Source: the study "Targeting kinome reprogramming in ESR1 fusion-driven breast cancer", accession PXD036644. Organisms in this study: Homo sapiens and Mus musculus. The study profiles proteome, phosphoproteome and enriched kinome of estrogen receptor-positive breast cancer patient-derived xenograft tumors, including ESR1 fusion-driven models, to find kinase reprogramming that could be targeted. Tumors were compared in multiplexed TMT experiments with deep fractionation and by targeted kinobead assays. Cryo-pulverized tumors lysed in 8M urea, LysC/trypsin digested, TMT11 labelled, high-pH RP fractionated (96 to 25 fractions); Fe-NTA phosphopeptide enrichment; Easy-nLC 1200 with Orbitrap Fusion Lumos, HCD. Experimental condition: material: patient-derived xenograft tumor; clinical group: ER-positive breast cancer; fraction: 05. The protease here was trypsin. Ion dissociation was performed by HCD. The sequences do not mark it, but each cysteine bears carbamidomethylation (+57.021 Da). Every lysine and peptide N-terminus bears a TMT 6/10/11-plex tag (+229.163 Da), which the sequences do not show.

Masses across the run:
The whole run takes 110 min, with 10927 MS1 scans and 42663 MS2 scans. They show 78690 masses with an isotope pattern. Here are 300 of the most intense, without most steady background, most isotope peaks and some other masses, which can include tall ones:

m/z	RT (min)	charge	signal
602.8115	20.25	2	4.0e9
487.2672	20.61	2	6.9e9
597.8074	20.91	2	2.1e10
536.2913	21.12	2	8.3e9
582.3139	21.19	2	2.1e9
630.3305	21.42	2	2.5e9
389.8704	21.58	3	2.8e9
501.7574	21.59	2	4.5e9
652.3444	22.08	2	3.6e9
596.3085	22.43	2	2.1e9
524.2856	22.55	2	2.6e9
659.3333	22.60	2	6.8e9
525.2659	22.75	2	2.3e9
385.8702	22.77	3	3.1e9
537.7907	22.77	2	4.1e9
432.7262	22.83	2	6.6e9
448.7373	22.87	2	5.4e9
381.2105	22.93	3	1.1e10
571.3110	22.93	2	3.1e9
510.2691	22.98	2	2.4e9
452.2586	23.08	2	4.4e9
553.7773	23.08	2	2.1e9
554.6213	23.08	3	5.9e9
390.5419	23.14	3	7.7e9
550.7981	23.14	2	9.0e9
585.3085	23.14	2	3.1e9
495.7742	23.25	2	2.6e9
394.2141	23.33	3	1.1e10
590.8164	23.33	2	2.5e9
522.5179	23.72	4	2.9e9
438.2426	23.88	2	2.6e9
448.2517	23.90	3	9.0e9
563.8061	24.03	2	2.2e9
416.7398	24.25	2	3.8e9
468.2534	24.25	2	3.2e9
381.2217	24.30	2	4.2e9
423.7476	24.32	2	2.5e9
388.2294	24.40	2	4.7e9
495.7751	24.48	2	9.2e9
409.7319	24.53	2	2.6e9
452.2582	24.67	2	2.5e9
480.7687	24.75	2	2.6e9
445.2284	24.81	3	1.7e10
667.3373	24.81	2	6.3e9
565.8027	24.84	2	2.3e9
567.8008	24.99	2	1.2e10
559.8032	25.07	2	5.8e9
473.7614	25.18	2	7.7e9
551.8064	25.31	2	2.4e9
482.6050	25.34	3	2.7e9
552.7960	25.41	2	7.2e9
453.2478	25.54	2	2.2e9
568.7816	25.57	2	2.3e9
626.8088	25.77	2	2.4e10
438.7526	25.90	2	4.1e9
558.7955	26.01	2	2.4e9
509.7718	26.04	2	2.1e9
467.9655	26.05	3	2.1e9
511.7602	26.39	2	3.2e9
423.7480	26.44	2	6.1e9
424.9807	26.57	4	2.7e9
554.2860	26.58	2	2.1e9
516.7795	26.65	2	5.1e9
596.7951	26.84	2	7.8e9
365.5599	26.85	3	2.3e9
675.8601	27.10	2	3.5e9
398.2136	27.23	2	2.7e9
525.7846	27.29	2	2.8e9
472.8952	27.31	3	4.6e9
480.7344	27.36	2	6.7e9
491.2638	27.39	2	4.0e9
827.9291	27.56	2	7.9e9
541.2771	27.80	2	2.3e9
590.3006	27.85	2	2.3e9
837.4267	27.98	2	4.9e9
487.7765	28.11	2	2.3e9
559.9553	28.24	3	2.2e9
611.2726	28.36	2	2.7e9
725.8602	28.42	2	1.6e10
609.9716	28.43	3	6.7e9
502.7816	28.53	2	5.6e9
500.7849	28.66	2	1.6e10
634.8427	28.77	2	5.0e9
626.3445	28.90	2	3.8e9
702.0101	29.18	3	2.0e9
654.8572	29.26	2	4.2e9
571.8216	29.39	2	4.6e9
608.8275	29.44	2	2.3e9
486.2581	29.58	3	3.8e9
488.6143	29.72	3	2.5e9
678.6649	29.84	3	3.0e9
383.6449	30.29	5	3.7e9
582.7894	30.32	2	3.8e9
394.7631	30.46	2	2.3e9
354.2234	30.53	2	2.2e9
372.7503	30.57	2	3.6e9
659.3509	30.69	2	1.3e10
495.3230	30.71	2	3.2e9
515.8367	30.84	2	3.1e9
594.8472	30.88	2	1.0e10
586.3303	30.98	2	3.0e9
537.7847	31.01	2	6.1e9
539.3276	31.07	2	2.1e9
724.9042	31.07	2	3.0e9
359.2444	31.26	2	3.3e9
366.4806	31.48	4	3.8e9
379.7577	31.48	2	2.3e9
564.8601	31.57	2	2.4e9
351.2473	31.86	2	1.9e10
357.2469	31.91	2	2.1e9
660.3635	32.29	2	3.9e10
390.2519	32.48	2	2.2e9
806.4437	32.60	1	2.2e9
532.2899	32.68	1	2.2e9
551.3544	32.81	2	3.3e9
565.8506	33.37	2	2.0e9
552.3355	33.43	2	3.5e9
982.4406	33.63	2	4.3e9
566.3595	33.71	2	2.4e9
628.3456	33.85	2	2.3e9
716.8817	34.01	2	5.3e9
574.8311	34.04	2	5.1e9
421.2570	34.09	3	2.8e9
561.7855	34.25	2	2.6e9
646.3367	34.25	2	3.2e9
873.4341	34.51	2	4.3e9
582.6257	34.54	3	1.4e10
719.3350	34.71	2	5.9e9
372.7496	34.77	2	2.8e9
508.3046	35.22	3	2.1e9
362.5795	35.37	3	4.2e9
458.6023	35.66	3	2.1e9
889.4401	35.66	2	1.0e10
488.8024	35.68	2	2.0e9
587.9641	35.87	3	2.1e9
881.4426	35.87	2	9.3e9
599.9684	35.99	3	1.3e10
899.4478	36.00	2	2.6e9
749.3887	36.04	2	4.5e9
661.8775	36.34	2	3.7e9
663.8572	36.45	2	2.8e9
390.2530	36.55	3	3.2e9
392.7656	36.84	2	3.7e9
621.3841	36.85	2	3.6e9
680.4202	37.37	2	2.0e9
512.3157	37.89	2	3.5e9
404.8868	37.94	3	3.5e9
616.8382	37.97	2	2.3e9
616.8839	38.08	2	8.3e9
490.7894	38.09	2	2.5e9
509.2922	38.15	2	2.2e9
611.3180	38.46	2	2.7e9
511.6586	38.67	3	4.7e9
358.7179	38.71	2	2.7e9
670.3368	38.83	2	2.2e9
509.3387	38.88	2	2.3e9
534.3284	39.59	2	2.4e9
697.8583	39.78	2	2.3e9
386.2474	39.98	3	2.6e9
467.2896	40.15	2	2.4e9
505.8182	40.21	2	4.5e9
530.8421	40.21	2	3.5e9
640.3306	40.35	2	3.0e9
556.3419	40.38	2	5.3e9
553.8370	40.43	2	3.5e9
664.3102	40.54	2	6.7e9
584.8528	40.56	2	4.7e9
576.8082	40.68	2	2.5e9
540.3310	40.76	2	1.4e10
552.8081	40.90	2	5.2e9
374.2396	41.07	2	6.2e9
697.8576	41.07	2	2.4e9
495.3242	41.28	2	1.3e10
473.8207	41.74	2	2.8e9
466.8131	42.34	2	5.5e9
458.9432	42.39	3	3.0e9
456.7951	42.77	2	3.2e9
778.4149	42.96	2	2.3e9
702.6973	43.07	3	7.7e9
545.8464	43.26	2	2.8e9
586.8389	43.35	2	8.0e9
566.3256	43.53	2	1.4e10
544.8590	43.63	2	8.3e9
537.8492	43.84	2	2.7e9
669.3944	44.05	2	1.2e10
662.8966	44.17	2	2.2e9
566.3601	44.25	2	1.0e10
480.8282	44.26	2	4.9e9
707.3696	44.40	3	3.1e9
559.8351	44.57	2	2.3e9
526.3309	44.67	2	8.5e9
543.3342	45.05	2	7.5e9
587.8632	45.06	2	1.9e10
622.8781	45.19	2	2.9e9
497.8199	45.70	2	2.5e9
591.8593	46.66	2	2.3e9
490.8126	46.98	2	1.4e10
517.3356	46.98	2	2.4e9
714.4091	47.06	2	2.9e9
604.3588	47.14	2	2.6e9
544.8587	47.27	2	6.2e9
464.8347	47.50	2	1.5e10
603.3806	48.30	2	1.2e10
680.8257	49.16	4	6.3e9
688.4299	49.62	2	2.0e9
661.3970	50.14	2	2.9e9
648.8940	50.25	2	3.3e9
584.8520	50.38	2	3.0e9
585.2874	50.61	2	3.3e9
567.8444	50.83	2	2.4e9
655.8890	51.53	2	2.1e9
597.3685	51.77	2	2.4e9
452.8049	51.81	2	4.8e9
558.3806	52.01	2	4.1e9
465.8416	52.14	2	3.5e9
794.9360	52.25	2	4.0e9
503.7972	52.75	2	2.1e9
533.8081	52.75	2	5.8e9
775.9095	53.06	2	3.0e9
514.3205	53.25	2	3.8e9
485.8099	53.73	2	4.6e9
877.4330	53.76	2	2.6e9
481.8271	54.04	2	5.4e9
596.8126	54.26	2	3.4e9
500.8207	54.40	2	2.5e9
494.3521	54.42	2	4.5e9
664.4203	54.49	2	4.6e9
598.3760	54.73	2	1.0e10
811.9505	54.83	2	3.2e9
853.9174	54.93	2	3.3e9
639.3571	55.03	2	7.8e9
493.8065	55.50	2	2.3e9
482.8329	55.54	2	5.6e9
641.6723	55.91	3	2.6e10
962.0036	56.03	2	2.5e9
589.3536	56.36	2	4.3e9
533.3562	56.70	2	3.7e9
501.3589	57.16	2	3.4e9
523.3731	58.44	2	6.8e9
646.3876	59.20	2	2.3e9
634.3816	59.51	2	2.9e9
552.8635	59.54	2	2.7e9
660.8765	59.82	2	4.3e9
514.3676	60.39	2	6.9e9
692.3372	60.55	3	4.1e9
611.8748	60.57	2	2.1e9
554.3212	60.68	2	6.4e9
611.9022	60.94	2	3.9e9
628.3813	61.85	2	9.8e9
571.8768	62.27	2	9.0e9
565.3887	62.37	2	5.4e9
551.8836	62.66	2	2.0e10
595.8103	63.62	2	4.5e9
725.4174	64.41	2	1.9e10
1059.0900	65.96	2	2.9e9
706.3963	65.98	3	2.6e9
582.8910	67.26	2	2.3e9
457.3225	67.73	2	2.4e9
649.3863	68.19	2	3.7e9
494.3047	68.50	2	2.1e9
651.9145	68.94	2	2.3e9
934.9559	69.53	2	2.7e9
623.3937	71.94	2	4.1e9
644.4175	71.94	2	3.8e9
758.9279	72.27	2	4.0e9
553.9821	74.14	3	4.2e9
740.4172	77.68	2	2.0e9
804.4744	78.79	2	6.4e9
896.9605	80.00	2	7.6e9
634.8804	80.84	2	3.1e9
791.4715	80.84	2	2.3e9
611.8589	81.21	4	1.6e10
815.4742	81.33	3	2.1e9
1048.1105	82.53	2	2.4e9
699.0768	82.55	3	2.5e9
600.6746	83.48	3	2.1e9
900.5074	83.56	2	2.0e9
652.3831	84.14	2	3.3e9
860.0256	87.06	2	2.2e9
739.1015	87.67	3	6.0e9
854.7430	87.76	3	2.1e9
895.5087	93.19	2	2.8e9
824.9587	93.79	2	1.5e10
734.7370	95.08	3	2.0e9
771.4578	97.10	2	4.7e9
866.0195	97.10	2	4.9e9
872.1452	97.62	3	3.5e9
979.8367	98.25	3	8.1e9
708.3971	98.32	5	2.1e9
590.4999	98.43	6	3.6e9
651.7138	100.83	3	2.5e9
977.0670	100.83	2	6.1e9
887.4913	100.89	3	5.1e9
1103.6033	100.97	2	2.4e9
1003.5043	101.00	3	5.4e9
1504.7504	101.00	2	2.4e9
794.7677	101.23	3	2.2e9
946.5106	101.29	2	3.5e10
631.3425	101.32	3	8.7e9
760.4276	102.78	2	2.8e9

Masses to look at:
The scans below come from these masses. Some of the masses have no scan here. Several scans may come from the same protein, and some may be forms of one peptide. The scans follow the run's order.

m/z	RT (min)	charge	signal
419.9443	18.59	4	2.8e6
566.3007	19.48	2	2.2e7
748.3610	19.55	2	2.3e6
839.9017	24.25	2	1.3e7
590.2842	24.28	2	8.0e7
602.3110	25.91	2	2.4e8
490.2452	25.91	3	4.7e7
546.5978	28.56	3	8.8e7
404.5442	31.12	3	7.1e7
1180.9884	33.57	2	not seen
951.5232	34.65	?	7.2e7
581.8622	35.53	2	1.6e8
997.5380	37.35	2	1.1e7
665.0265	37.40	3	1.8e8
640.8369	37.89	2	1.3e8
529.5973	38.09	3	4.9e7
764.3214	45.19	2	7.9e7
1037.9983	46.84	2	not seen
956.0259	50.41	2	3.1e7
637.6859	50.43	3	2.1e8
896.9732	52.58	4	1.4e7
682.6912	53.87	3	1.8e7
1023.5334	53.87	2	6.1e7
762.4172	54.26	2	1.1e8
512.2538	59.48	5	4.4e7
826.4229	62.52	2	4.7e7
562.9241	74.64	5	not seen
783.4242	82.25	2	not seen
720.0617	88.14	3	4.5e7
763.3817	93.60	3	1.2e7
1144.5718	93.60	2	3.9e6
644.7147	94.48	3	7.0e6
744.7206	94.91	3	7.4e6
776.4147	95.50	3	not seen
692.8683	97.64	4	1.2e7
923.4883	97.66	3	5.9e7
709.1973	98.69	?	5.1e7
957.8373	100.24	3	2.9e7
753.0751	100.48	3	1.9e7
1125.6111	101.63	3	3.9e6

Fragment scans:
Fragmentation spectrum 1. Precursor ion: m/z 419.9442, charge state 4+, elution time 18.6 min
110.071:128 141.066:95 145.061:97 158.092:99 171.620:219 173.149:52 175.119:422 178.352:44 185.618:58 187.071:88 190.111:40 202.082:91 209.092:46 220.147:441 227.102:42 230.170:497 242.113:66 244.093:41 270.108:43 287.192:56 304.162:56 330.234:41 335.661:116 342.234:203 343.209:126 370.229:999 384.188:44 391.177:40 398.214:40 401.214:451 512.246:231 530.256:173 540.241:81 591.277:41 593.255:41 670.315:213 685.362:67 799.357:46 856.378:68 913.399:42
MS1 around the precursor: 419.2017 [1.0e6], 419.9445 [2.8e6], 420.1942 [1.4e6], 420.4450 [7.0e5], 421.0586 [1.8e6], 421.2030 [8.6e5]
Candidate peptides: no peptide assigned

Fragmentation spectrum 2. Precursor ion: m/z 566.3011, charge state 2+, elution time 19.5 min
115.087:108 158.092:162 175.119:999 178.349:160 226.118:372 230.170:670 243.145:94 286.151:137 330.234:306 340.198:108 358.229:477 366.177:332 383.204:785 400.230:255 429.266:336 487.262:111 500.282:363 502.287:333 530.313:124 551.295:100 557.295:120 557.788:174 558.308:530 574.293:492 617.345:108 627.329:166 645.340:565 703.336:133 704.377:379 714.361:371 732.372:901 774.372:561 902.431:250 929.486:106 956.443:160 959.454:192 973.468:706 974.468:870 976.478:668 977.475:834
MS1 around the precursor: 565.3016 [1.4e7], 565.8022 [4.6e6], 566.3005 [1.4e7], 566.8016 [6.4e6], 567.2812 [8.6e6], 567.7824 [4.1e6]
Candidate peptides:
#1 QAESSPQR (prob. 99%)
Fragment assignments: 158.092 (y1-NH3), 175.119 (y1), 226.118 (internal PQ), 230.170 (intact tag), 286.151 (y2-NH3), 330.234 (a1), 358.229 (b1), 383.204 (y3-NH3), 400.230 (y3), 429.266 (b2), 487.262 (y4), 530.313 (a3), 557.295 (parent-H2O++), 557.788 (parent-NH3++), 558.308 (b3), 574.293 (y5), 617.345 (a4), 627.329 (b4-H2O), 645.340 (b4), 703.336 (y6), 704.377 (a5), 714.361 (b5-H2O), 732.372 (b5), 774.372 (y7)

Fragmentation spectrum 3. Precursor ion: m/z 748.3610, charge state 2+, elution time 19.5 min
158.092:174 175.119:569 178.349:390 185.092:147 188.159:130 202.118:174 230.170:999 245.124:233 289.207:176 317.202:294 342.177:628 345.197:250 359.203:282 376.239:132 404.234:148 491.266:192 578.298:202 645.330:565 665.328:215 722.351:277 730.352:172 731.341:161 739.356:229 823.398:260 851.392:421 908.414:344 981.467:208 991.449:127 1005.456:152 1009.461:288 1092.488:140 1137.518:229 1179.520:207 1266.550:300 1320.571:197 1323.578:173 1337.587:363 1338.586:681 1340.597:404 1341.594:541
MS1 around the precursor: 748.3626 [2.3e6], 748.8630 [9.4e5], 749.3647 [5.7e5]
Candidate peptides:
#1 SSSSSGEGTQPSR (prob. 99%)
Fragment assignments: 158.092 (y1-NH3), 175.119 (y1), 185.092 (internal PS), 230.170 (intact tag), 245.124 (y2-NH3), 289.207 (a1), 317.202 (b1), 342.177 (y3-NH3), 359.203 (y3), 376.239 (a2), 404.234 (b2), 491.266 (b3), 578.298 (b4), 645.330 (y6), 665.328 (b5), 722.351 (b6), 739.356 (parent-H2O++), 823.398 (a7), 851.392 (b7), 908.414 (b8), 981.467 (a9), 991.449 (b9-H2O), 1005.456 (y10), 1009.461 (b9), 1092.488 (y11), 1137.518 (b10), 1179.520 (y12)

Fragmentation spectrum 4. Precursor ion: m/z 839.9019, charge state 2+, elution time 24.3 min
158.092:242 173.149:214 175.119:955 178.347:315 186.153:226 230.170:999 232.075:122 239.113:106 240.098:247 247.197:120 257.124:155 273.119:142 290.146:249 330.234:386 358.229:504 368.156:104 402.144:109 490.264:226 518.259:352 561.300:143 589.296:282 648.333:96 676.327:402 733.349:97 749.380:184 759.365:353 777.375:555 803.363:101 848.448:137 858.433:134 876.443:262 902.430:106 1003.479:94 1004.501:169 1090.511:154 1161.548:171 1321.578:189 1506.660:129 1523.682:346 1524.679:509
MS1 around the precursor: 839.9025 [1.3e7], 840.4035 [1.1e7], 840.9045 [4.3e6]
Candidate peptides:
#1 QCASTVQQQEDR (prob. 99%)
Fragment assignments: 158.092 (y1-NH3), 175.119 (y1), 230.170 (intact tag), 232.075 (internal CA), 257.124 (internal QQ), 273.119 (y2-NH3), 290.146 (y2), 330.234 (a1), 358.229 (b1), 490.264 (a2), 518.259 (b2), 561.300 (a3), 589.296 (b3), 648.333 (a4), 676.327 (b4), 749.380 (a5), 759.365 (b5-H2O), 777.375 (b5), 803.363 (y6), 848.448 (a6), 858.433 (b6-H2O), 876.443 (b6), 902.430 (y7), 1003.479 (y8), 1004.501 (b7), 1090.511 (y9), 1161.548 (y10), 1321.578 (y11)

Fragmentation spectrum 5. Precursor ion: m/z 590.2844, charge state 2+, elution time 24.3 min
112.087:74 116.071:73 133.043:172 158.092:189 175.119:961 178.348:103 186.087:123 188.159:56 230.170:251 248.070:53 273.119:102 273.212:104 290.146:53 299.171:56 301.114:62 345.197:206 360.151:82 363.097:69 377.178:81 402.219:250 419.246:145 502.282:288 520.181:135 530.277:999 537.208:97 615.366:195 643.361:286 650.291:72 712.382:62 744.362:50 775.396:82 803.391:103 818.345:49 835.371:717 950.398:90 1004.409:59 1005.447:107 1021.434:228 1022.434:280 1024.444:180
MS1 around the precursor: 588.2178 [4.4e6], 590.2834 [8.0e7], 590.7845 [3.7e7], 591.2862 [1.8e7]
Candidate peptides:
#1 DGQICSDR (prob. 99%)
Fragment assignments: 112.087 (imm. R-NH3), 133.043 (imm. C(cam)), 158.092 (y1-NH3), 175.119 (y1), 186.087 (internal GQ), 230.170 (intact tag), 248.070 (internal CS), 273.119 (y2-NH3), 290.146 (y2), 299.171 (internal GQI), 345.197 (b1), 360.151 (y3-NH3), 363.097 (internal CSD), 377.178 (y3), 402.219 (b2), 502.282 (a3), 520.181 (y4-NH3), 530.277 (b3), 537.208 (y4), 615.366 (a4), 643.361 (b4), 650.291 (y5), 775.396 (a5), 803.391 (b5), 818.345 (y7-NH3), 835.371 (y7), 1005.447 (b7)

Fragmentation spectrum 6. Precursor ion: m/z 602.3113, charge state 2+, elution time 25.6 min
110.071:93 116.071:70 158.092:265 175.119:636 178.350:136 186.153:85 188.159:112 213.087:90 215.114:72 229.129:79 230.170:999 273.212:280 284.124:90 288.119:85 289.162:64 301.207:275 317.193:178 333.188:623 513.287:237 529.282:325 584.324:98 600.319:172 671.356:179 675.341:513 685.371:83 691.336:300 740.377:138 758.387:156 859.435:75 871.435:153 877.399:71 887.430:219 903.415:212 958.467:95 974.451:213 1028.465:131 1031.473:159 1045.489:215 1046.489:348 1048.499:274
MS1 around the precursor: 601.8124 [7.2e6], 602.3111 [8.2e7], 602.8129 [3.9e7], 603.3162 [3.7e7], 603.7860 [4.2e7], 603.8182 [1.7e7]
Candidate peptides:
#1 APDATADTGR (prob. 90%)
Fragment assignments: 158.092 (y1-NH3), 175.119 (y1), 215.114 (y2-NH3), 230.170 (intact tag), 273.212 (a1), 284.124 (internal PDA), 288.119 (internal DAT), 301.207 (b1), 333.188 (y3), 513.287 (b3), 584.324 (b4), 685.371 (b5), 691.336 (y7), 871.435 (b7), 903.415 (y9)
Looks chimeric with: PSDAASEAAR (2+, m/z 602.31): 317.193 (y3), 529.282 (b3), 600.319 (b4), 671.356 (b5), 675.341 (y7), 758.387 (b6), 877.399 (y9), 887.430 (b7), 958.467 (b8)

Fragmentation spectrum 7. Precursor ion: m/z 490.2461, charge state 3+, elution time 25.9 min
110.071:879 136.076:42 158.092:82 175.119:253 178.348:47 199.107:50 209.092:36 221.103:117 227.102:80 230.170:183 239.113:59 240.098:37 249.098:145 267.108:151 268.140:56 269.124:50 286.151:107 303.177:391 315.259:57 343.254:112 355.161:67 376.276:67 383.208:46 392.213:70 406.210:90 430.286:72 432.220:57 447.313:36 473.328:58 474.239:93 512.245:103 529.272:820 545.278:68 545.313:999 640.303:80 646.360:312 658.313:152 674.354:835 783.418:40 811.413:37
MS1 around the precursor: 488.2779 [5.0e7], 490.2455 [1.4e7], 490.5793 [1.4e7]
Candidate peptides:
#1 LSDEHEPEQR (prob. 99%)
Fragment assignments: 110.071 (imm. H), 158.092 (y1-NH3), 175.119 (y1), 199.107 (internal EP-CO), 209.092 (internal EP-H2O), 227.102 (internal EP), 230.170 (intact tag), 239.113 (internal EH-CO), 249.098 (internal EH-H2O), 267.108 (internal EH), 286.151 (y2-NH3), 303.177 (y2), 315.259 (a1), 343.254 (b1), 355.161 (internal PEQ), 406.210 (b5++), 430.286 (b2), 432.220 (y3), 512.245 (y4-NH3), 529.272 (y4), 545.313 (b3), 640.303 (y5-H2O), 646.360 (a4), 658.313 (y5), 674.354 (b4), 783.418 (a5), 811.413 (b5)

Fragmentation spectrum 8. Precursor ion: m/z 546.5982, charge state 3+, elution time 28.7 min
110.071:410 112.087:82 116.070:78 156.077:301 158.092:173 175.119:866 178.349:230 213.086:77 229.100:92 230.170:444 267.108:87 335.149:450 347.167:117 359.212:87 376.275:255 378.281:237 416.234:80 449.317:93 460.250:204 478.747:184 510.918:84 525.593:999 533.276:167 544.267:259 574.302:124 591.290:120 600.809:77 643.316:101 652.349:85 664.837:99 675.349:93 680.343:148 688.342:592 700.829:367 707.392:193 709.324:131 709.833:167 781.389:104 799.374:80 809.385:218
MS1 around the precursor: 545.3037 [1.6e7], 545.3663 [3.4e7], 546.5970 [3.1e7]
Candidate peptides: no reliable match

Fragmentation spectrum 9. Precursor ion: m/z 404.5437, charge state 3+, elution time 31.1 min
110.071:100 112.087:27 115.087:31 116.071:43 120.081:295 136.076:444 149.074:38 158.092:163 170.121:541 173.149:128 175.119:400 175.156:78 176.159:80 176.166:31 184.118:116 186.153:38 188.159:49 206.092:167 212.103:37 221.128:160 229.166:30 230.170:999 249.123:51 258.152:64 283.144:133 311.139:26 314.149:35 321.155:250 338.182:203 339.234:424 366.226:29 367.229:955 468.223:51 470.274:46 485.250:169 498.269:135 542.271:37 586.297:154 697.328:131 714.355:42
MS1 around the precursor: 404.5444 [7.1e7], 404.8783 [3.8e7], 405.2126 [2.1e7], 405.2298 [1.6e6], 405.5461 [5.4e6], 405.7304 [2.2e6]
Candidate peptides:
#1 HMQTFYR (prob. 99%)
Fragment assignments: 110.071 (imm. H), 112.087 (imm. R-NH3), 120.081 (imm. F), 136.076 (imm. Y), 158.092 (y1-NH3), 175.119 (y1), 184.118 (b1++), 221.128 (internal TF-CO), 230.170 (intact tag), 249.123 (internal TF), 283.144 (internal FY-CO), 311.139 (internal FY), 321.155 (y2-NH3), 338.182 (y2), 339.234 (a1), 367.229 (b1), 468.223 (y3-NH3), 470.274 (a2), 485.250 (y3), 498.269 (b2), 586.297 (y4), 697.328 (y5-NH3), 714.355 (y5)

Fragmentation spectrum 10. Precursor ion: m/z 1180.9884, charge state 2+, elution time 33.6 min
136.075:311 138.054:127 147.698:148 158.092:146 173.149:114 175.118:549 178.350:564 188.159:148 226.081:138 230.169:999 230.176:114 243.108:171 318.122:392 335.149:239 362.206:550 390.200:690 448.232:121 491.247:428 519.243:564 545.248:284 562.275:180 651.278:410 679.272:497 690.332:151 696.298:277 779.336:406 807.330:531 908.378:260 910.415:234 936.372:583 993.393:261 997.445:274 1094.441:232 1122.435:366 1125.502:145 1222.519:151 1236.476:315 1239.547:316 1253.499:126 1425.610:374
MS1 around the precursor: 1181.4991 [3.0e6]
Candidate peptides:
#1 CECQEGENQSGYQNLCR (prob. 99%)
Fragment assignments: 136.075 (imm. Y), 158.092 (y1-NH3), 175.118 (y1), 230.169 (intact tag), 243.108 (internal NQ), 318.122 (y2-NH3), 335.149 (y2), 362.206 (a1), 390.200 (b1), 448.232 (y3), 491.247 (a2), 519.243 (b2), 545.248 (y4-NH3), 562.275 (y4), 651.278 (a3), 679.272 (b3), 690.332 (y5), 779.336 (a4), 807.330 (b4), 908.378 (a5), 910.415 (y7), 936.372 (b5), 993.393 (b6), 997.445 (y8), 1094.441 (a7), 1122.435 (b7), 1125.502 (y9), 1222.519 (y10-NH3), 1236.476 (b8), 1239.547 (y10), 1425.610 (y12)

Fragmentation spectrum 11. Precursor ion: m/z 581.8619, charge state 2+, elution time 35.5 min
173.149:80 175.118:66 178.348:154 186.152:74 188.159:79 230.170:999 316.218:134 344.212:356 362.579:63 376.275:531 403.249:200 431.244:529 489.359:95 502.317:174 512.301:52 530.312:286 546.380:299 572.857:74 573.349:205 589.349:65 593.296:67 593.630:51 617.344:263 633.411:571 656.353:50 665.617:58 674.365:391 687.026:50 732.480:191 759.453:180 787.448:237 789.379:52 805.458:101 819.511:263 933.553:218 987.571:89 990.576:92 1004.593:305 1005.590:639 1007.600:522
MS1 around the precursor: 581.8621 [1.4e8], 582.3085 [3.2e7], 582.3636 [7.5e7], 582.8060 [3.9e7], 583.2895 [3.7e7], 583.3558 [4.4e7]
Candidate peptides:
#1 NSVSGIK (prob. 99%)
Fragment assignments: 230.170 (intact tag), 316.218 (a1), 344.212 (b1), 376.275 (y1), 403.249 (a2), 431.244 (b2), 489.359 (y2), 502.317 (a3), 512.301 (b3-H2O), 530.312 (b3), 546.380 (y3), 572.857 (parent-H2O++), 573.349 (parent-NH3++), 589.349 (a4), 617.344 (b4), 633.411 (y4), 656.353 (b5-H2O), 674.365 (b5), 732.480 (y5), 759.453 (a6), 787.448 (b6), 819.511 (y6)

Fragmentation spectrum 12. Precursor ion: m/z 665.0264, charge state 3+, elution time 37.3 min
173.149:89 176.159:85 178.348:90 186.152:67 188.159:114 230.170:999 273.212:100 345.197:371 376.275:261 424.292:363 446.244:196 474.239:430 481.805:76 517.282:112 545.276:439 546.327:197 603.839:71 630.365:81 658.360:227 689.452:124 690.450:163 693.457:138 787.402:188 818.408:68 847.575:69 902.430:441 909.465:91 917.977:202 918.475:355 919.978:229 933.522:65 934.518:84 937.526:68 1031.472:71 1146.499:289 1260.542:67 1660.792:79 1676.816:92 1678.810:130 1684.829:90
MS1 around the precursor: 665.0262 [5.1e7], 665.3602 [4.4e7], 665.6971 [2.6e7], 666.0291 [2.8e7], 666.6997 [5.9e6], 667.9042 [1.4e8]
Candidate peptides:
#1 DEALEDEDNKK (prob. 99%)
Fragment assignments: 230.170 (intact tag), 345.197 (b1), 376.275 (y1), 424.292 (y3++), 446.244 (a2), 474.239 (b2), 481.805 (y4++), 517.282 (a3), 545.276 (b3), 546.327 (y5++), 603.839 (y6++), 630.365 (a4), 658.360 (b4), 787.402 (b5), 847.575 (y3), 902.430 (b6), 1031.472 (b7), 1146.499 (b8), 1260.542 (b9)

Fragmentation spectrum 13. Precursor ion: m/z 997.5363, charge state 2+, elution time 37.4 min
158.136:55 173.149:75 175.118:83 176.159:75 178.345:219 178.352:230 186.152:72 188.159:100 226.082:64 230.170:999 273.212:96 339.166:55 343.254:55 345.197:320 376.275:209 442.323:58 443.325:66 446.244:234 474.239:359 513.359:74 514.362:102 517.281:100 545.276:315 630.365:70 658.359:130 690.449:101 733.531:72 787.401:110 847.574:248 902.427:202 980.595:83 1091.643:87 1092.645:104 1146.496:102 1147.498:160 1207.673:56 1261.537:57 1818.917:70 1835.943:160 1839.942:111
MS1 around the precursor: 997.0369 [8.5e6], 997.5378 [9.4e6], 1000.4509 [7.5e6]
Candidate peptides:
#1 DEALEDEDNKK picked at isotope +1 (prob. 99%)
Fragment assignments: 230.170 (intact tag), 345.197 (b1), 376.275 (y1), 446.244 (a2), 474.239 (b2), 517.281 (a3), 545.276 (b3), 630.365 (a4), 658.359 (b4), 733.531 (y2), 787.401 (b5), 847.574 (y3), 902.427 (b6), 1091.643 (y5), 1092.645 (y5 isotope), 1146.496 (b8), 1147.498 (b8 isotope)

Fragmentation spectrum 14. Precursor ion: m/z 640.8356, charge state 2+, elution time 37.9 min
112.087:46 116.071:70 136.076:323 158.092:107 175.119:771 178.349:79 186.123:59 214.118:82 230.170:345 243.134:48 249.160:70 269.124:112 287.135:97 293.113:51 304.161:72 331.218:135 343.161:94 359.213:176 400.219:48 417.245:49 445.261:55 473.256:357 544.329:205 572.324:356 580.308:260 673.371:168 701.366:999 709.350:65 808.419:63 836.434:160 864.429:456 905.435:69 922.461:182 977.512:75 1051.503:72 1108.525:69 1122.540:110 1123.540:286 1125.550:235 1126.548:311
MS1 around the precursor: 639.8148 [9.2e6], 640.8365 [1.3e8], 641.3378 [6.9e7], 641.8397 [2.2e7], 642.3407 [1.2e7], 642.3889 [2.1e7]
Candidate peptides:
#1 ENVEYIER (prob. 99%)
Fragment assignments: 112.087 (imm. R-NH3), 136.076 (imm. Y), 158.092 (y1-NH3), 175.119 (y1), 186.123 (internal NV-CO), 214.118 (internal NV), 230.170 (intact tag), 243.134 (internal IE), 287.135 (y2-NH3), 293.113 (internal EY), 304.161 (y2), 331.218 (a1), 343.161 (internal NVE), 359.213 (b1), 400.219 (y3-NH3), 417.245 (y3), 445.261 (a2), 473.256 (b2), 544.329 (a3), 572.324 (b3), 580.308 (y4), 673.371 (a4), 701.366 (b4), 709.350 (y5), 808.419 (y6), 836.434 (a5), 864.429 (b5), 905.435 (y7-NH3), 922.461 (y7), 977.512 (b6)

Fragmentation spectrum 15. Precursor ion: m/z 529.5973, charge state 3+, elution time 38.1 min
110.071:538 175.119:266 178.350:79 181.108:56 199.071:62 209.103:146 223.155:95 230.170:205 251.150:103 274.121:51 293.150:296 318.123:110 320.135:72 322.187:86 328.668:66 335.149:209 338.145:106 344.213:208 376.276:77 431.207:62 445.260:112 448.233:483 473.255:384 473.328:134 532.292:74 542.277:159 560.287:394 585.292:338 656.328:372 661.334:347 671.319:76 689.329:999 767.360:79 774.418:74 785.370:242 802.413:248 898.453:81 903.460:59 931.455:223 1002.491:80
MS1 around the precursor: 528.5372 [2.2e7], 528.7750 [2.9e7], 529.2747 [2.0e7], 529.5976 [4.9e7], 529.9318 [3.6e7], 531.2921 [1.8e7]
Candidate peptides:
#1 NESELEAHLCR (prob. 99%)
Fragment assignments: 110.071 (imm. H), 175.119 (y1), 181.108 (internal AH-CO), 209.103 (internal AH), 223.155 (internal HL-CO), 230.170 (intact tag), 251.150 (internal HL), 274.121 (internal LC), 293.150 (y4++), 318.123 (y2-NH3), 320.135 (internal EAH-H2O), 322.187 (internal AHL), 328.668 (y5++), 335.149 (y2), 338.145 (internal EAH), 344.213 (b1), 431.207 (y3-NH3), 445.260 (a2), 448.233 (y3), 473.255 (b2), 532.292 (a3), 542.277 (b3-H2O), 560.287 (b3), 585.292 (y4), 656.328 (y5), 661.334 (a4), 671.319 (b4-H2O), 689.329 (b4), 767.360 (y6-H2O), 774.418 (a5), 785.370 (y6), 802.413 (b5), 898.453 (y7), 903.460 (a6), 931.455 (b6), 1002.491 (b7)

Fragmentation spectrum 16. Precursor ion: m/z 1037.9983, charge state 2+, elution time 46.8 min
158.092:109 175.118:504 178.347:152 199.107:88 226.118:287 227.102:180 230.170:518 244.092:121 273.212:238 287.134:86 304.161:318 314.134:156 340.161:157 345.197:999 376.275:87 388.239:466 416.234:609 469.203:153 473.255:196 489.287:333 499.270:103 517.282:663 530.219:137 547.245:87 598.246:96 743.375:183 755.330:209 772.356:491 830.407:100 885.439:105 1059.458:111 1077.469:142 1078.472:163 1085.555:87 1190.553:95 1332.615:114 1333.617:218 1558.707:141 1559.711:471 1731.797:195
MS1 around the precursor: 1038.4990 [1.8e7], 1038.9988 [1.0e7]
Candidate peptides:
#1 DATPESCSLLPQNEER (prob. 99%)
Fragment assignments: 158.092 (y1-NH3), 175.118 (y1), 199.107 (internal TP), 226.118 (internal PQ), 227.102 (internal PE), 230.170 (intact tag), 244.092 (internal NE), 287.134 (y2-NH3), 304.161 (y2), 314.134 (internal PES), 340.161 (internal PQN), 345.197 (b1), 388.239 (a2), 416.234 (b2), 469.203 (internal PQNE), 489.287 (a3), 499.270 (b3-H2O), 517.282 (b3), 530.219 (y4-NH3), 547.245 (y4), 598.246 (internal PQNEE), 743.375 (b5), 755.330 (y6-NH3), 772.356 (y6), 830.407 (b6), 885.439 (y7), 1059.458 (b8-H2O), 1077.469 (b8), 1078.472 (b8 isotope), 1085.555 (y9), 1190.553 (b9), 1332.615 (y11), 1558.707 (y13)

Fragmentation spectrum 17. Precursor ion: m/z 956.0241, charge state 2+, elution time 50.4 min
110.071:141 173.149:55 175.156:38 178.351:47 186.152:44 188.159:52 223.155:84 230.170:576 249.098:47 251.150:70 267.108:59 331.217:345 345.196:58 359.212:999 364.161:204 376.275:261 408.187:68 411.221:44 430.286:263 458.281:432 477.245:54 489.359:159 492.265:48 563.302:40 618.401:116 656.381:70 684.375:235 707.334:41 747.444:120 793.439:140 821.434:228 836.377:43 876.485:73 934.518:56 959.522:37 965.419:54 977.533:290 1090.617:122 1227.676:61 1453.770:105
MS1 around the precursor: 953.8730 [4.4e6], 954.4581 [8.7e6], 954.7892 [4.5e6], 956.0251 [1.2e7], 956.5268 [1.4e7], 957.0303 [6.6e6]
Candidate peptides:
#1 EVPEHITEEELK (prob. 99%)
Fragment assignments: 110.071 (imm. H), 223.155 (internal HI-CO), 230.170 (intact tag), 249.098 (internal EH-H2O), 251.150 (internal HI), 267.108 (internal EH), 331.217 (a1), 359.212 (b1), 364.161 (internal PEH), 376.275 (y1), 430.286 (a2), 458.281 (b2), 477.245 (internal PEHI), 489.359 (y2), 618.401 (y3), 656.381 (a4), 684.375 (b4), 707.334 (internal PEHITE), 747.444 (y4), 793.439 (a5), 821.434 (b5), 876.485 (y5), 934.518 (b6), 959.522 (y6-H2O), 977.533 (y6), 1090.617 (y7), 1227.676 (y8), 1453.770 (y10)

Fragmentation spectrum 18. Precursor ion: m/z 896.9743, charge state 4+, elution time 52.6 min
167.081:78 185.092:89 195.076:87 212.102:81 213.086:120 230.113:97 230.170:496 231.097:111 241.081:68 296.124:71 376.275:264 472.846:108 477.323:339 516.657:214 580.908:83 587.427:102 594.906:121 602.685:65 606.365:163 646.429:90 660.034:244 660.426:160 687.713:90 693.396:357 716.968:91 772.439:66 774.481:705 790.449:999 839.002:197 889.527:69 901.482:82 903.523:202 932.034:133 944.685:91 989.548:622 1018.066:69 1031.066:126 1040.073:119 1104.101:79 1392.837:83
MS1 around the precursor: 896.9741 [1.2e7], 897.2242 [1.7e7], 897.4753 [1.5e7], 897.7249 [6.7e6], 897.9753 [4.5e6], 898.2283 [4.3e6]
Candidate peptides:
#1 KKPFMLDEEGDTQTEETQPSETK (prob. 99%)
Fragment assignments: 167.081 (internal PS-H2O), 185.092 (internal PS), 212.102 (internal TQ-H2O), 213.086 (internal TE-H2O), 230.113 (internal TQ), 230.170 (intact tag), 231.097 (internal TE), 376.275 (y1), 472.846 (b2++), 477.323 (y2), 516.657 (b7+++), 587.427 (b1), 594.906 (b4++), 602.685 (b9+++), 606.365 (y3), 660.034 (b11+++), 660.426 (b5++), 693.396 (y4), 716.968 (b6++), 772.439 (y5-H2O), 774.481 (b7++), 790.449 (y5), 839.002 (b8++), 901.482 (y6-NH3), 903.523 (b9++), 932.034 (b10++), 944.685 (b2), 989.548 (b11++), 1031.066 (b12-H2O++), 1040.073 (b12++), 1104.101 (b13++)

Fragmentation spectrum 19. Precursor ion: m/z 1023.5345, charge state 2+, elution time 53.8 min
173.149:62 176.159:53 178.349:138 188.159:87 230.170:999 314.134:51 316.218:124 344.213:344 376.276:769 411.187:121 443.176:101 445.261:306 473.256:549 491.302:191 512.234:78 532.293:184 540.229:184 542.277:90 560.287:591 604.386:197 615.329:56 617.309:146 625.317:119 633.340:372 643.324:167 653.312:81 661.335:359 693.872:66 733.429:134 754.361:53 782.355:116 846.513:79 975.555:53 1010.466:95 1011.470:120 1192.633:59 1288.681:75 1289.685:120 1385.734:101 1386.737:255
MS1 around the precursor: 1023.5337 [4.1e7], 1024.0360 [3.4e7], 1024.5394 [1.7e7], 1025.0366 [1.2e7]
Candidate peptides:
#1 NESTPPSEELELDK (prob. 99%)
Fragment assignments: 230.170 (intact tag), 314.134 (internal PSE), 316.218 (a1), 344.213 (b1), 376.276 (y1), 411.187 (internal PPSE), 443.176 (internal PSEE), 445.261 (a2), 473.256 (b2), 491.302 (y2), 532.293 (a3), 540.229 (internal PPSEE), 542.277 (b3-H2O), 560.287 (b3), 604.386 (y3), 633.340 (a4), 643.324 (b4-H2O), 653.312 (internal PPSEEL), 661.335 (b4), 733.429 (y4), 846.513 (y5), 975.555 (y6), 1288.681 (y9), 1385.734 (y10)

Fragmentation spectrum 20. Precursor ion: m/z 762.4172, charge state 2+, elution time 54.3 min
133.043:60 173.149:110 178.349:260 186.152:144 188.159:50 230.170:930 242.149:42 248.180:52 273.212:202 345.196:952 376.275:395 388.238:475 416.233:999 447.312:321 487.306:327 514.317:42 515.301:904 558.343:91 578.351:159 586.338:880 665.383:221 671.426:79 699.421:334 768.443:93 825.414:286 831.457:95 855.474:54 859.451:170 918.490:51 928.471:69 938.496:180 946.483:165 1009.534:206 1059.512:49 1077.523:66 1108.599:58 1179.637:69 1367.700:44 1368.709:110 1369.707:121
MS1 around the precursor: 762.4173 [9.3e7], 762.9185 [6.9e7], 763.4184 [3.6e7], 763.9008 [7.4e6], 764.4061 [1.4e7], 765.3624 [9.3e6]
Candidate peptides:
#1 DAVALCSMAK (prob. 99%)
Fragment assignments: 133.043 (imm. C(cam)), 230.170 (intact tag), 242.149 (internal AVA), 345.196 (b1), 376.275 (y1), 388.238 (a2), 416.233 (b2), 447.312 (y2), 487.306 (a3), 515.301 (b3), 558.343 (a4), 578.351 (y3), 586.338 (b4), 665.383 (y4), 671.426 (a5), 699.421 (b5), 825.414 (y5), 831.457 (a6), 859.451 (b6), 918.490 (a7), 928.471 (b7-H2O), 938.496 (y6), 946.483 (b7), 1009.534 (y7), 1059.512 (b8-H2O), 1077.523 (b8), 1108.599 (y8), 1179.637 (y9)

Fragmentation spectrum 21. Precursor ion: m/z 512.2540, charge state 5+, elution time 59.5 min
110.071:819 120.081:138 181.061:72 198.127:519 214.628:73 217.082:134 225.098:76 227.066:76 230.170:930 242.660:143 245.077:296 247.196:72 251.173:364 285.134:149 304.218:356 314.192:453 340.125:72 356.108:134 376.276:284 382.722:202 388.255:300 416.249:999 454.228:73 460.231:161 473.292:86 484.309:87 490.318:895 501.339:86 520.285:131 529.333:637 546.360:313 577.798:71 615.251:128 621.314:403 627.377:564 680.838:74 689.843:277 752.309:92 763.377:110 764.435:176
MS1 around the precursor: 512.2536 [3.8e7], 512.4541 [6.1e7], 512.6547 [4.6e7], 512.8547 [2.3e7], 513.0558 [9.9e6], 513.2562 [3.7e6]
Candidate peptides:
#1 WLQDEMFHSDFQHHNK (prob. 99%)
Fragment assignments: 110.071 (imm. H), 120.081 (imm. F), 217.082 (internal DE-CO), 225.098 (internal HS), 227.066 (internal DE-H2O), 230.170 (intact tag), 245.077 (internal DE), 285.134 (internal FH), 314.192 (y3++), 340.125 (internal HSD), 376.276 (y1), 382.722 (y4++), 388.255 (a1), 416.249 (b1), 460.231 (y9+++), 473.292 (y2-NH3), 490.318 (y2), 501.339 (a2), 520.285 (y6++), 529.333 (b2), 577.798 (y7++), 621.314 (y8++), 627.377 (y3), 680.838 (y9-H2O++), 689.843 (y9++), 763.377 (y10++), 764.435 (y4)

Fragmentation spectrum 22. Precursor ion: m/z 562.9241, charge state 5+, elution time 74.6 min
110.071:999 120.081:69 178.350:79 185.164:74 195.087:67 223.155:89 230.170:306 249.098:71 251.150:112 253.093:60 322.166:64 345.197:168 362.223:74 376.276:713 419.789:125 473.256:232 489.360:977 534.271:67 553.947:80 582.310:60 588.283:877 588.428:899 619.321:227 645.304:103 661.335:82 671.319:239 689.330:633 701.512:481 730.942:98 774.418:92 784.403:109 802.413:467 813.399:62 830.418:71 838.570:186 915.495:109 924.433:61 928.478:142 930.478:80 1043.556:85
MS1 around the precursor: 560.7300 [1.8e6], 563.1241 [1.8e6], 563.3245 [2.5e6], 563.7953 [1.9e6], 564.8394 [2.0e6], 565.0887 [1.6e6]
Candidate peptides:
#1 DQDTLIQHGIHDGLTVHLVIK (prob. 99%)
Fragment assignments: 110.071 (imm. H), 195.087 (internal HG), 223.155 (internal IH-CO), 230.170 (intact tag), 251.150 (internal IH), 253.093 (internal HD), 345.197 (b1), 376.276 (y1), 419.789 (y5++), 473.256 (b2), 489.360 (y2), 553.947 (b13+++), 588.283 (b3), 588.428 (y3), 619.321 (b9++), 661.335 (a4), 671.319 (b4-H2O), 689.330 (b4), 701.512 (y4), 730.942 (y11++), 774.418 (a5), 784.403 (b5-H2O), 802.413 (b5), 830.418 (b13++), 838.570 (y5), 915.495 (b6), 928.478 (b15-H2O++), 1043.556 (b7)

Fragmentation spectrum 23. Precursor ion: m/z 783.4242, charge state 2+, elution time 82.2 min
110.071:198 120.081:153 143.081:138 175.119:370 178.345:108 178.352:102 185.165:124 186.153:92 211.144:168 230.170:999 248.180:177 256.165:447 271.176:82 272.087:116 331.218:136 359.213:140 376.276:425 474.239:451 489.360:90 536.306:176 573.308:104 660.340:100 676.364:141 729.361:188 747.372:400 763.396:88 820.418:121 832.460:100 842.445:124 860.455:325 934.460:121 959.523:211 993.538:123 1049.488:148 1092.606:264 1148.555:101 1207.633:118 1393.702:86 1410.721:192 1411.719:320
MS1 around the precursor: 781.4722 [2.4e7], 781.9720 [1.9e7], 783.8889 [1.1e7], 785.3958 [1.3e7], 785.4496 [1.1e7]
Candidate peptides:
#1 EDVSSIVMSTLR (prob. 99%)
Fragment assignments: 175.119 (y1), 230.170 (intact tag), 271.176 (y2-NH3), 331.218 (a1), 359.213 (b1), 474.239 (b2), 573.308 (b3), 660.340 (b4), 729.361 (b5-H2O), 747.372 (b5), 832.460 (a6), 842.445 (b6-H2O), 860.455 (b6), 959.523 (b7), 993.538 (y9), 1092.606 (y10), 1207.633 (y11)

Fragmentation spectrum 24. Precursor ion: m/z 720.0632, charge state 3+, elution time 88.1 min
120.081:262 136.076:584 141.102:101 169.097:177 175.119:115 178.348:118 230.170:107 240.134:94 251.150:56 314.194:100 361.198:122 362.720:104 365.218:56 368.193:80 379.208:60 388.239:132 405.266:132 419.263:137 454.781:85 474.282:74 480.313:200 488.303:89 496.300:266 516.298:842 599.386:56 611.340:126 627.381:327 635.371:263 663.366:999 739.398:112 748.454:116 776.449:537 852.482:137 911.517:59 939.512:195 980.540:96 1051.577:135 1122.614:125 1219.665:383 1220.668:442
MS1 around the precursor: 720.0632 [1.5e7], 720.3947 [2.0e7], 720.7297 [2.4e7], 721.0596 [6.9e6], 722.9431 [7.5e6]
Candidate peptides:
#1 SAQFLYPAAQLQHLWR (prob. 99%)
Fragment assignments: 120.081 (imm. F), 136.076 (imm. Y), 141.102 (internal PA-CO), 169.097 (internal PA), 175.119 (y1), 230.170 (intact tag), 240.134 (internal PAA), 251.150 (internal HL), 361.198 (y2), 368.193 (internal PAAQ), 379.208 (internal LQH), 388.239 (b2), 474.282 (y3), 488.303 (a3), 516.298 (b3), 611.340 (y4), 635.371 (a4), 663.366 (b4), 739.398 (y5), 748.454 (a5), 776.449 (b5), 852.482 (y6), 911.517 (a6), 939.512 (b6), 980.540 (y7), 1051.577 (y8), 1122.614 (y9), 1219.665 (y10), 1220.668 (y10 isotope)

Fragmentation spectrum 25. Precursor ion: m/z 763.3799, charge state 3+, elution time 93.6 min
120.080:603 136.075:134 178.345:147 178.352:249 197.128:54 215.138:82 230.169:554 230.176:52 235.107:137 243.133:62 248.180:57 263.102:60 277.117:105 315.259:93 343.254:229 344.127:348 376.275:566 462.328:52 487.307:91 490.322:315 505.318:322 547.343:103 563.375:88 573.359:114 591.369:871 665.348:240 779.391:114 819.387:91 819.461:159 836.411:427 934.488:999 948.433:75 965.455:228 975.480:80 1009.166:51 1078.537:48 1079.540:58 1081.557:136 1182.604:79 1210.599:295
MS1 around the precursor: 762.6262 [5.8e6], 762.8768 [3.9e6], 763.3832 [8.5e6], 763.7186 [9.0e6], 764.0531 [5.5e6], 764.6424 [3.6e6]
Candidate peptides:
#1 LFTPMDFEIEGNCEK (prob. 99%)
Fragment assignments: 120.080 (imm. F), 215.138 (internal EI-CO), 230.169 (intact tag), 235.107 (internal DF-CO), 243.133 (internal EI), 263.102 (internal DF), 277.117 (internal FE), 315.259 (a1), 343.254 (b1), 344.127 (internal PMD), 376.275 (y1), 462.328 (a2), 487.307 (y2-H2O), 490.322 (b2), 505.318 (y2), 563.375 (a3), 573.359 (b3-H2O), 591.369 (b3), 665.348 (y3), 779.391 (y4), 819.387 (y5-NH3), 819.461 (b5), 836.411 (y5), 934.488 (b6), 948.433 (y6-NH3), 965.455 (y6), 1078.537 (y7), 1079.540 (y7 isotope), 1081.557 (b7), 1182.604 (a8), 1210.599 (b8)

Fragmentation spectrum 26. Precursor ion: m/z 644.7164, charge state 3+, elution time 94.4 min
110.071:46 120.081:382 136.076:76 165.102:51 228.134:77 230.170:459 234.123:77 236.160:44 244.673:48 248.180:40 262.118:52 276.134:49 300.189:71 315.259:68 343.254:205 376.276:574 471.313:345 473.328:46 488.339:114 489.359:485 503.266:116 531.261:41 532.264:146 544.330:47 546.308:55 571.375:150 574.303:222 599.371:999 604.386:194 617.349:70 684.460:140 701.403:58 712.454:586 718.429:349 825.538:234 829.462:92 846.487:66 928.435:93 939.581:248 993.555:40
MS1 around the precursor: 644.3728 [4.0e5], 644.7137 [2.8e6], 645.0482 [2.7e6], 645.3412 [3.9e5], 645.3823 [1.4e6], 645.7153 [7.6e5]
Candidate peptides:
#1 LQQILNFQNDLK (prob. 99%)
Fragment assignments: 120.081 (imm. F), 228.134 (internal LN), 230.170 (intact tag), 234.123 (internal NF-CO), 262.118 (internal NF), 276.134 (internal FQ), 315.259 (a1), 343.254 (b1), 376.276 (y1), 471.313 (b2), 489.359 (y2), 571.375 (a3), 599.371 (b3), 604.386 (y3), 684.460 (a4), 701.403 (y4-NH3), 712.454 (b4), 718.429 (y4), 825.538 (b5), 829.462 (y5-NH3), 846.487 (y5), 939.581 (b6), 993.555 (y6)

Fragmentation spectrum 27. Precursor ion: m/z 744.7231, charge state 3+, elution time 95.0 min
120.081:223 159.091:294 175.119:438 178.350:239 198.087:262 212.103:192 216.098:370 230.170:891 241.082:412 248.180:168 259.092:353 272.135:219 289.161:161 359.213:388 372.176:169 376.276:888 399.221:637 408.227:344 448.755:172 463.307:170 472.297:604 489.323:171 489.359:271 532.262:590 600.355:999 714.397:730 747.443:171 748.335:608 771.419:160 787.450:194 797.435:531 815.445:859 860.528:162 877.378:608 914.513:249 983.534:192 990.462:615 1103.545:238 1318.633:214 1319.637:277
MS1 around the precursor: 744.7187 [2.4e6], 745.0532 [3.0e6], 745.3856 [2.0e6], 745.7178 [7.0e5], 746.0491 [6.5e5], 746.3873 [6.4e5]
Candidate peptides:
#1 ELQNTVSQLLESEGWNR (prob. 90%)
Fragment assignments: 159.091 (imm. W), 175.119 (y1), 198.087 (internal NT-H2O), 216.098 (internal NT), 230.170 (intact tag), 272.135 (y2-NH3), 289.161 (y2), 359.213 (b1), 472.297 (b2), 532.262 (y4), 600.355 (b3), 714.397 (b4), 748.335 (y6), 787.450 (a5), 797.435 (b5-H2O), 815.445 (b5), 877.378 (y7), 914.513 (b6), 983.534 (b7-H2O), 990.462 (y8), 1103.545 (y9), 1318.633 (y11), 1319.637 (y11 isotope)

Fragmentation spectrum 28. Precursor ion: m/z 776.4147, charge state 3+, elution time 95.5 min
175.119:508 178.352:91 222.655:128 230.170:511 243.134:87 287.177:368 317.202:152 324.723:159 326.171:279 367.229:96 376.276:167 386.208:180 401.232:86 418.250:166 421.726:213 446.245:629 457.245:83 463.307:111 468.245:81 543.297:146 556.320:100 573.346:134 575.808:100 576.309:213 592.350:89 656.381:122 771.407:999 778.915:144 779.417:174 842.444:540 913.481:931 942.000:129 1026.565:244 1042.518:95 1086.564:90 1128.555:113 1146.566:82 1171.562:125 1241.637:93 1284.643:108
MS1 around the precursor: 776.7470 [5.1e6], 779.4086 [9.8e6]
Candidate peptides:
#1 SEPLDAAIIEEELDELRR (prob. 99%)
Fragment assignments: 175.119 (y1), 222.655 (y3++), 230.170 (intact tag), 243.134 (internal IE), 287.177 (y4++), 317.202 (b1), 326.171 (internal PLD), 401.232 (y6++), 418.250 (a2), 446.245 (b2), 457.245 (y7-NH3++), 468.245 (internal PLDAA), 543.297 (b3), 556.320 (y4-NH3), 573.346 (y4), 656.381 (b4), 771.407 (b5), 778.915 (y13++), 779.417 (y13++ isotope), 842.444 (b6), 913.481 (b7), 1026.565 (b8), 1042.518 (y8-NH3), 1171.562 (y9-NH3), 1284.643 (y10-NH3)

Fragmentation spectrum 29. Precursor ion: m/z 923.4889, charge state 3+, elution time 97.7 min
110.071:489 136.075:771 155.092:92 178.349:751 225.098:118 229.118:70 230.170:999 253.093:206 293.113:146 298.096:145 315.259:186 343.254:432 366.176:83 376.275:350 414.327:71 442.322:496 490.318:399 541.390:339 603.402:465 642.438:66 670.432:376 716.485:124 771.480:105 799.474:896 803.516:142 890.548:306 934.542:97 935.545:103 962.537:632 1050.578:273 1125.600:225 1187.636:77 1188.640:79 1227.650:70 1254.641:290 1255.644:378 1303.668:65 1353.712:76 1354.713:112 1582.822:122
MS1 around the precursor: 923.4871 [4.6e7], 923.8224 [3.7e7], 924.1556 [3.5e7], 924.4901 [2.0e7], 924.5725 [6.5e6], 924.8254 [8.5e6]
Candidate peptides:
#1 LVVEEYYEVLDHCSSILNK (prob. 99%)
Fragment assignments: 110.071 (imm. H), 136.075 (imm. Y), 225.098 (internal DH-CO), 229.118 (internal VE), 230.170 (intact tag), 253.093 (internal DH), 293.113 (internal EY), 298.096 (internal HC), 315.259 (a1), 343.254 (b1), 366.176 (internal LDH), 376.275 (y1), 414.327 (a2), 442.322 (b2), 490.318 (y2), 541.390 (b3), 603.402 (y3), 642.438 (a4), 670.432 (b4), 716.485 (y4), 771.480 (a5), 799.474 (b5), 803.516 (y5), 890.548 (y6), 934.542 (a6), 935.545 (a6 isotope), 962.537 (b6), 1050.578 (y7), 1125.600 (b7), 1187.636 (y8), 1188.640 (y8 isotope), 1254.641 (b8), 1255.644 (b8 isotope), 1353.712 (b9), 1354.713 (b9 isotope)

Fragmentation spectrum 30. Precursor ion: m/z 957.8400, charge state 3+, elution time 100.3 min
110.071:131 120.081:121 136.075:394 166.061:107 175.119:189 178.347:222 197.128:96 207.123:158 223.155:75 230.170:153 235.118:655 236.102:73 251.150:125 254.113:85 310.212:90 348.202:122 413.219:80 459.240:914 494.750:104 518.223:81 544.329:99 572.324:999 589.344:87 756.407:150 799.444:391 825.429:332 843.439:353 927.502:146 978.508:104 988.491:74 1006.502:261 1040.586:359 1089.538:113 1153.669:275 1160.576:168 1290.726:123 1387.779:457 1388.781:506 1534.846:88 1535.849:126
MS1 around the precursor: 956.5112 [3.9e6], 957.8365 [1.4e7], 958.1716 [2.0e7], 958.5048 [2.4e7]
Candidate peptides:
#1 NDIPSSYM[+15.9949]ALFPHLLQPVLWER (prob. 99%)
Fragment assignments: 110.071 (imm. H), 120.081 (imm. F), 136.075 (imm. Y), 175.119 (y1), 197.128 (internal PV), 207.123 (internal PH-CO), 223.155 (internal HL-CO), 230.170 (intact tag), 235.118 (internal PH), 251.150 (internal HL), 310.212 (internal PVL), 348.202 (internal PHL), 459.240 (b2), 544.329 (a3), 572.324 (b3), 589.344 (internal PHLLQ), 756.407 (b5), 799.444 (y6), 825.429 (b6-H2O), 843.439 (b6), 927.502 (y7), 978.508 (a7), 988.491 (b7-H2O), 1006.502 (b7), 1040.586 (y8), 1089.538 (b8-CH4SO), 1153.669 (y9), 1160.576 (b9-CH4SO), 1290.726 (y10), 1387.779 (y11), 1388.781 (y11 isotope), 1534.846 (y12), 1535.849 (y12 isotope)

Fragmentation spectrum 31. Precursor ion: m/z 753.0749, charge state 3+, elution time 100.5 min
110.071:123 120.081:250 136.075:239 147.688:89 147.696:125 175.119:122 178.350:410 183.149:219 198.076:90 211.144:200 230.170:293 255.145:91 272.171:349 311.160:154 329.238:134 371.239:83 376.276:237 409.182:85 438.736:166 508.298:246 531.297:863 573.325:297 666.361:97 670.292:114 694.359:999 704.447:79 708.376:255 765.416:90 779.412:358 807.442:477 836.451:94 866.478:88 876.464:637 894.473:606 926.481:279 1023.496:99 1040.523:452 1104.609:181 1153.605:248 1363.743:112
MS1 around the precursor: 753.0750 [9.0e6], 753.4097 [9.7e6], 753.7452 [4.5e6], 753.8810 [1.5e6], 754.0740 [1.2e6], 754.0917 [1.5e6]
Candidate peptides:
#1 VSDYISPLLNFAAEHVPR (prob. 99%)
Fragment assignments: 110.071 (imm. H), 120.081 (imm. F), 136.075 (imm. Y), 175.119 (y1), 183.149 (internal PL-CO), 211.144 (internal PL), 230.170 (intact tag), 255.145 (y2-NH3), 272.171 (y2), 329.238 (b1), 371.239 (y3), 409.182 (internal AAEH), 508.298 (y4), 531.297 (b3), 666.361 (a4), 694.359 (b4), 708.376 (y6), 779.412 (y7), 807.442 (b5), 866.478 (a6), 876.464 (b6-H2O), 894.473 (b6), 926.481 (y8), 1023.496 (y9-NH3), 1040.523 (y9), 1104.609 (b8), 1153.605 (y10), 1363.743 (y12)

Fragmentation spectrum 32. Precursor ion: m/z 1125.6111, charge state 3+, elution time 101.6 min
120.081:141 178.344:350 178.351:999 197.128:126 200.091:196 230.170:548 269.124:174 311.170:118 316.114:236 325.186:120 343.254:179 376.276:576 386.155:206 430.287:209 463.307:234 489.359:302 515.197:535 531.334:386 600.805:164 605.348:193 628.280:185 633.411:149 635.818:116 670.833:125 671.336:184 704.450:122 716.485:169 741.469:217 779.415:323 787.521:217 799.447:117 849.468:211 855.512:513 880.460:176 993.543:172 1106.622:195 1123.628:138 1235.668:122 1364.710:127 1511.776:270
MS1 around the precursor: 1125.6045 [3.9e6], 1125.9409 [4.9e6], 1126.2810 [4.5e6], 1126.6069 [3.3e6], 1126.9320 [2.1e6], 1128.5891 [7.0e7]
Candidate peptides:
#1 ISTPLNPGNPVNNQM[+15.9949]FIQDYVANLLK (prob. 90%)
Fragment assignments: 120.081 (imm. F), 230.170 (intact tag), 269.124 (internal NPG), 311.170 (internal NPV), 325.186 (internal PLN), 343.254 (b1), 376.276 (y1), 430.287 (b2), 489.359 (y2), 531.334 (b3), 716.485 (y4), 741.469 (b5), 787.521 (y5), 855.512 (b6), 1123.628 (b9)

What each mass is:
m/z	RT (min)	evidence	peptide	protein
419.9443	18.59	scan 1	unassigned	-
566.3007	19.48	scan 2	QAESSPQR	MAN2C1
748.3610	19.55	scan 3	SSSSSGEGTQPSR	UBQLN2
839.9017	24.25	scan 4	QCASTVQQQEDR	SYNE1
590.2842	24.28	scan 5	DGQICSDR	Itgb5
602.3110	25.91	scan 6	APDATADTGR	MAN2C1
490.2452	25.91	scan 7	LSDEHEPEQR	DBR1
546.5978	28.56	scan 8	unassigned	-
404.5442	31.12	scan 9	HMQTFYR	DBR1
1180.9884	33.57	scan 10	CECQEGENQSGYQNLCR	Itgb5
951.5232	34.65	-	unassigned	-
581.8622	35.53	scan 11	NSVSGIK	POGZ
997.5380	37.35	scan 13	DEALEDEDNKK picked at isotope +1	EIF2S2
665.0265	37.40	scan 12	DEALEDEDNKK	EIF2S2
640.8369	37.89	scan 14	ENVEYIER	ZRANB2
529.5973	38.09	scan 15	NESELEAHLCR	CKAP5
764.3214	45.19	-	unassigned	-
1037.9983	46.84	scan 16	DATPESCSLLPQNEER	Sp100
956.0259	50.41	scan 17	EVPEHITEEELK	TRMT10C
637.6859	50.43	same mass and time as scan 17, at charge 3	EVPEHITEEELK	TRMT10C
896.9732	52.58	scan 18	KKPFMLDEEGDTQTEETQPSETK	EIF2S2
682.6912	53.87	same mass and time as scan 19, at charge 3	NESTPPSEELELDK	TRMT10C
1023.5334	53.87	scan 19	NESTPPSEELELDK	TRMT10C
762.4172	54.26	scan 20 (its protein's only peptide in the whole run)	DAVALCSMAK	ACAD8 (rests on one peptide)
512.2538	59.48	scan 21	WLQDEMFHSDFQHHNK	CKAP5
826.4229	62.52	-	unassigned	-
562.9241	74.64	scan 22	DQDTLIQHGIHDGLTVHLVIK	UBQLN2
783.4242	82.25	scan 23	EDVSSIVMSTLR	SYNE1
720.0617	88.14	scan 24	SAQFLYPAAQLQHLWR	MAN2C1
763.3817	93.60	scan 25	LFTPMDFEIEGNCEK	Sp100
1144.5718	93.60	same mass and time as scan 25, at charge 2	LFTPMDFEIEGNCEK	Sp100
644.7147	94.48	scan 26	LQQILNFQNDLK	SYNE1
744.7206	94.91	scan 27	ELQNTVSQLLESEGWNR	TRMT10C
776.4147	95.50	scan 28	SEPLDAAIIEEELDELRR	SYNE1
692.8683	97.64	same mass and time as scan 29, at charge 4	LVVEEYYEVLDHCSSILNK	AIP
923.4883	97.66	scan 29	LVVEEYYEVLDHCSSILNK	AIP
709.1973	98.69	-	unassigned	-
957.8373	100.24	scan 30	NDIPSSYM[+15.9949]ALFPHLLQPVLWER	Cse1l
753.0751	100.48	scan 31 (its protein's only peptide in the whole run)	VSDYISPLLNFAAEHVPR	ENTPD4 (rests on one peptide)
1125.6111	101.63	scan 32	ISTPLNPGNPVNNQM[+15.9949]FIQDYVANLLK	Xpo1

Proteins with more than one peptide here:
- Scans 2, 6 and 24: 3 peptides of Alpha-mannosidase 2C1 (MAN2C1, Q9NTJ4). These scans cover residues 554-569, 892-901 and 962-969 of its 1040 residues.
- Scans 3 and 22: 2 peptides of Ubiquilin-2 (UBQLN2, Q9UHD9). These scans cover residues 83-103 and 297-309 of its 624 residues.
- Scans 4, 23, 26 and 28: 4 peptides of Nesprin-1 (SYNE1, Q8NF91). These scans cover residues 6483-6494, 7094-7105, 7250-7261 and 8177-8194 of its 8797 residues.
- Scans 5 and 10: 2 peptides of Integrin beta-5 (Itgb5, O70309, Mus musculus). These scans cover residues 498-514 and 598-605 of its 798 residues.
- Scans 7 and 9: 2 peptides of Lariat debranching enzyme (DBR1, Q9UK59). These scans cover residues 60-66 and 513-522 of its 544 residues.
- Scans 12, 13 and 18: 2 peptides of Eukaryotic translation initiation factor 2 subunit 2 (EIF2S2, P20042). These scans cover residues 20-42 and 143-153 of its 333 residues.
- Scans 15 and 21: 2 peptides of Cytoskeleton-associated protein 5 (CKAP5, Q14008). These scans cover residues 1207-1222 and 1786-1796 of its 2032 residues.
- Scans 16 and 25: 2 peptides of Nuclear autoantigen Sp-100 (Sp100, O35892, Mus musculus). These scans cover residues 207-222 and 420-434 of its 482 residues.
- Scans 17, 19 and 27: 3 peptides of tRNA methyltransferase 10 homolog C (TRMT10C, Q7L0Y3). These scans cover residues 52-65, 107-118 and 219-235 of its 403 residues.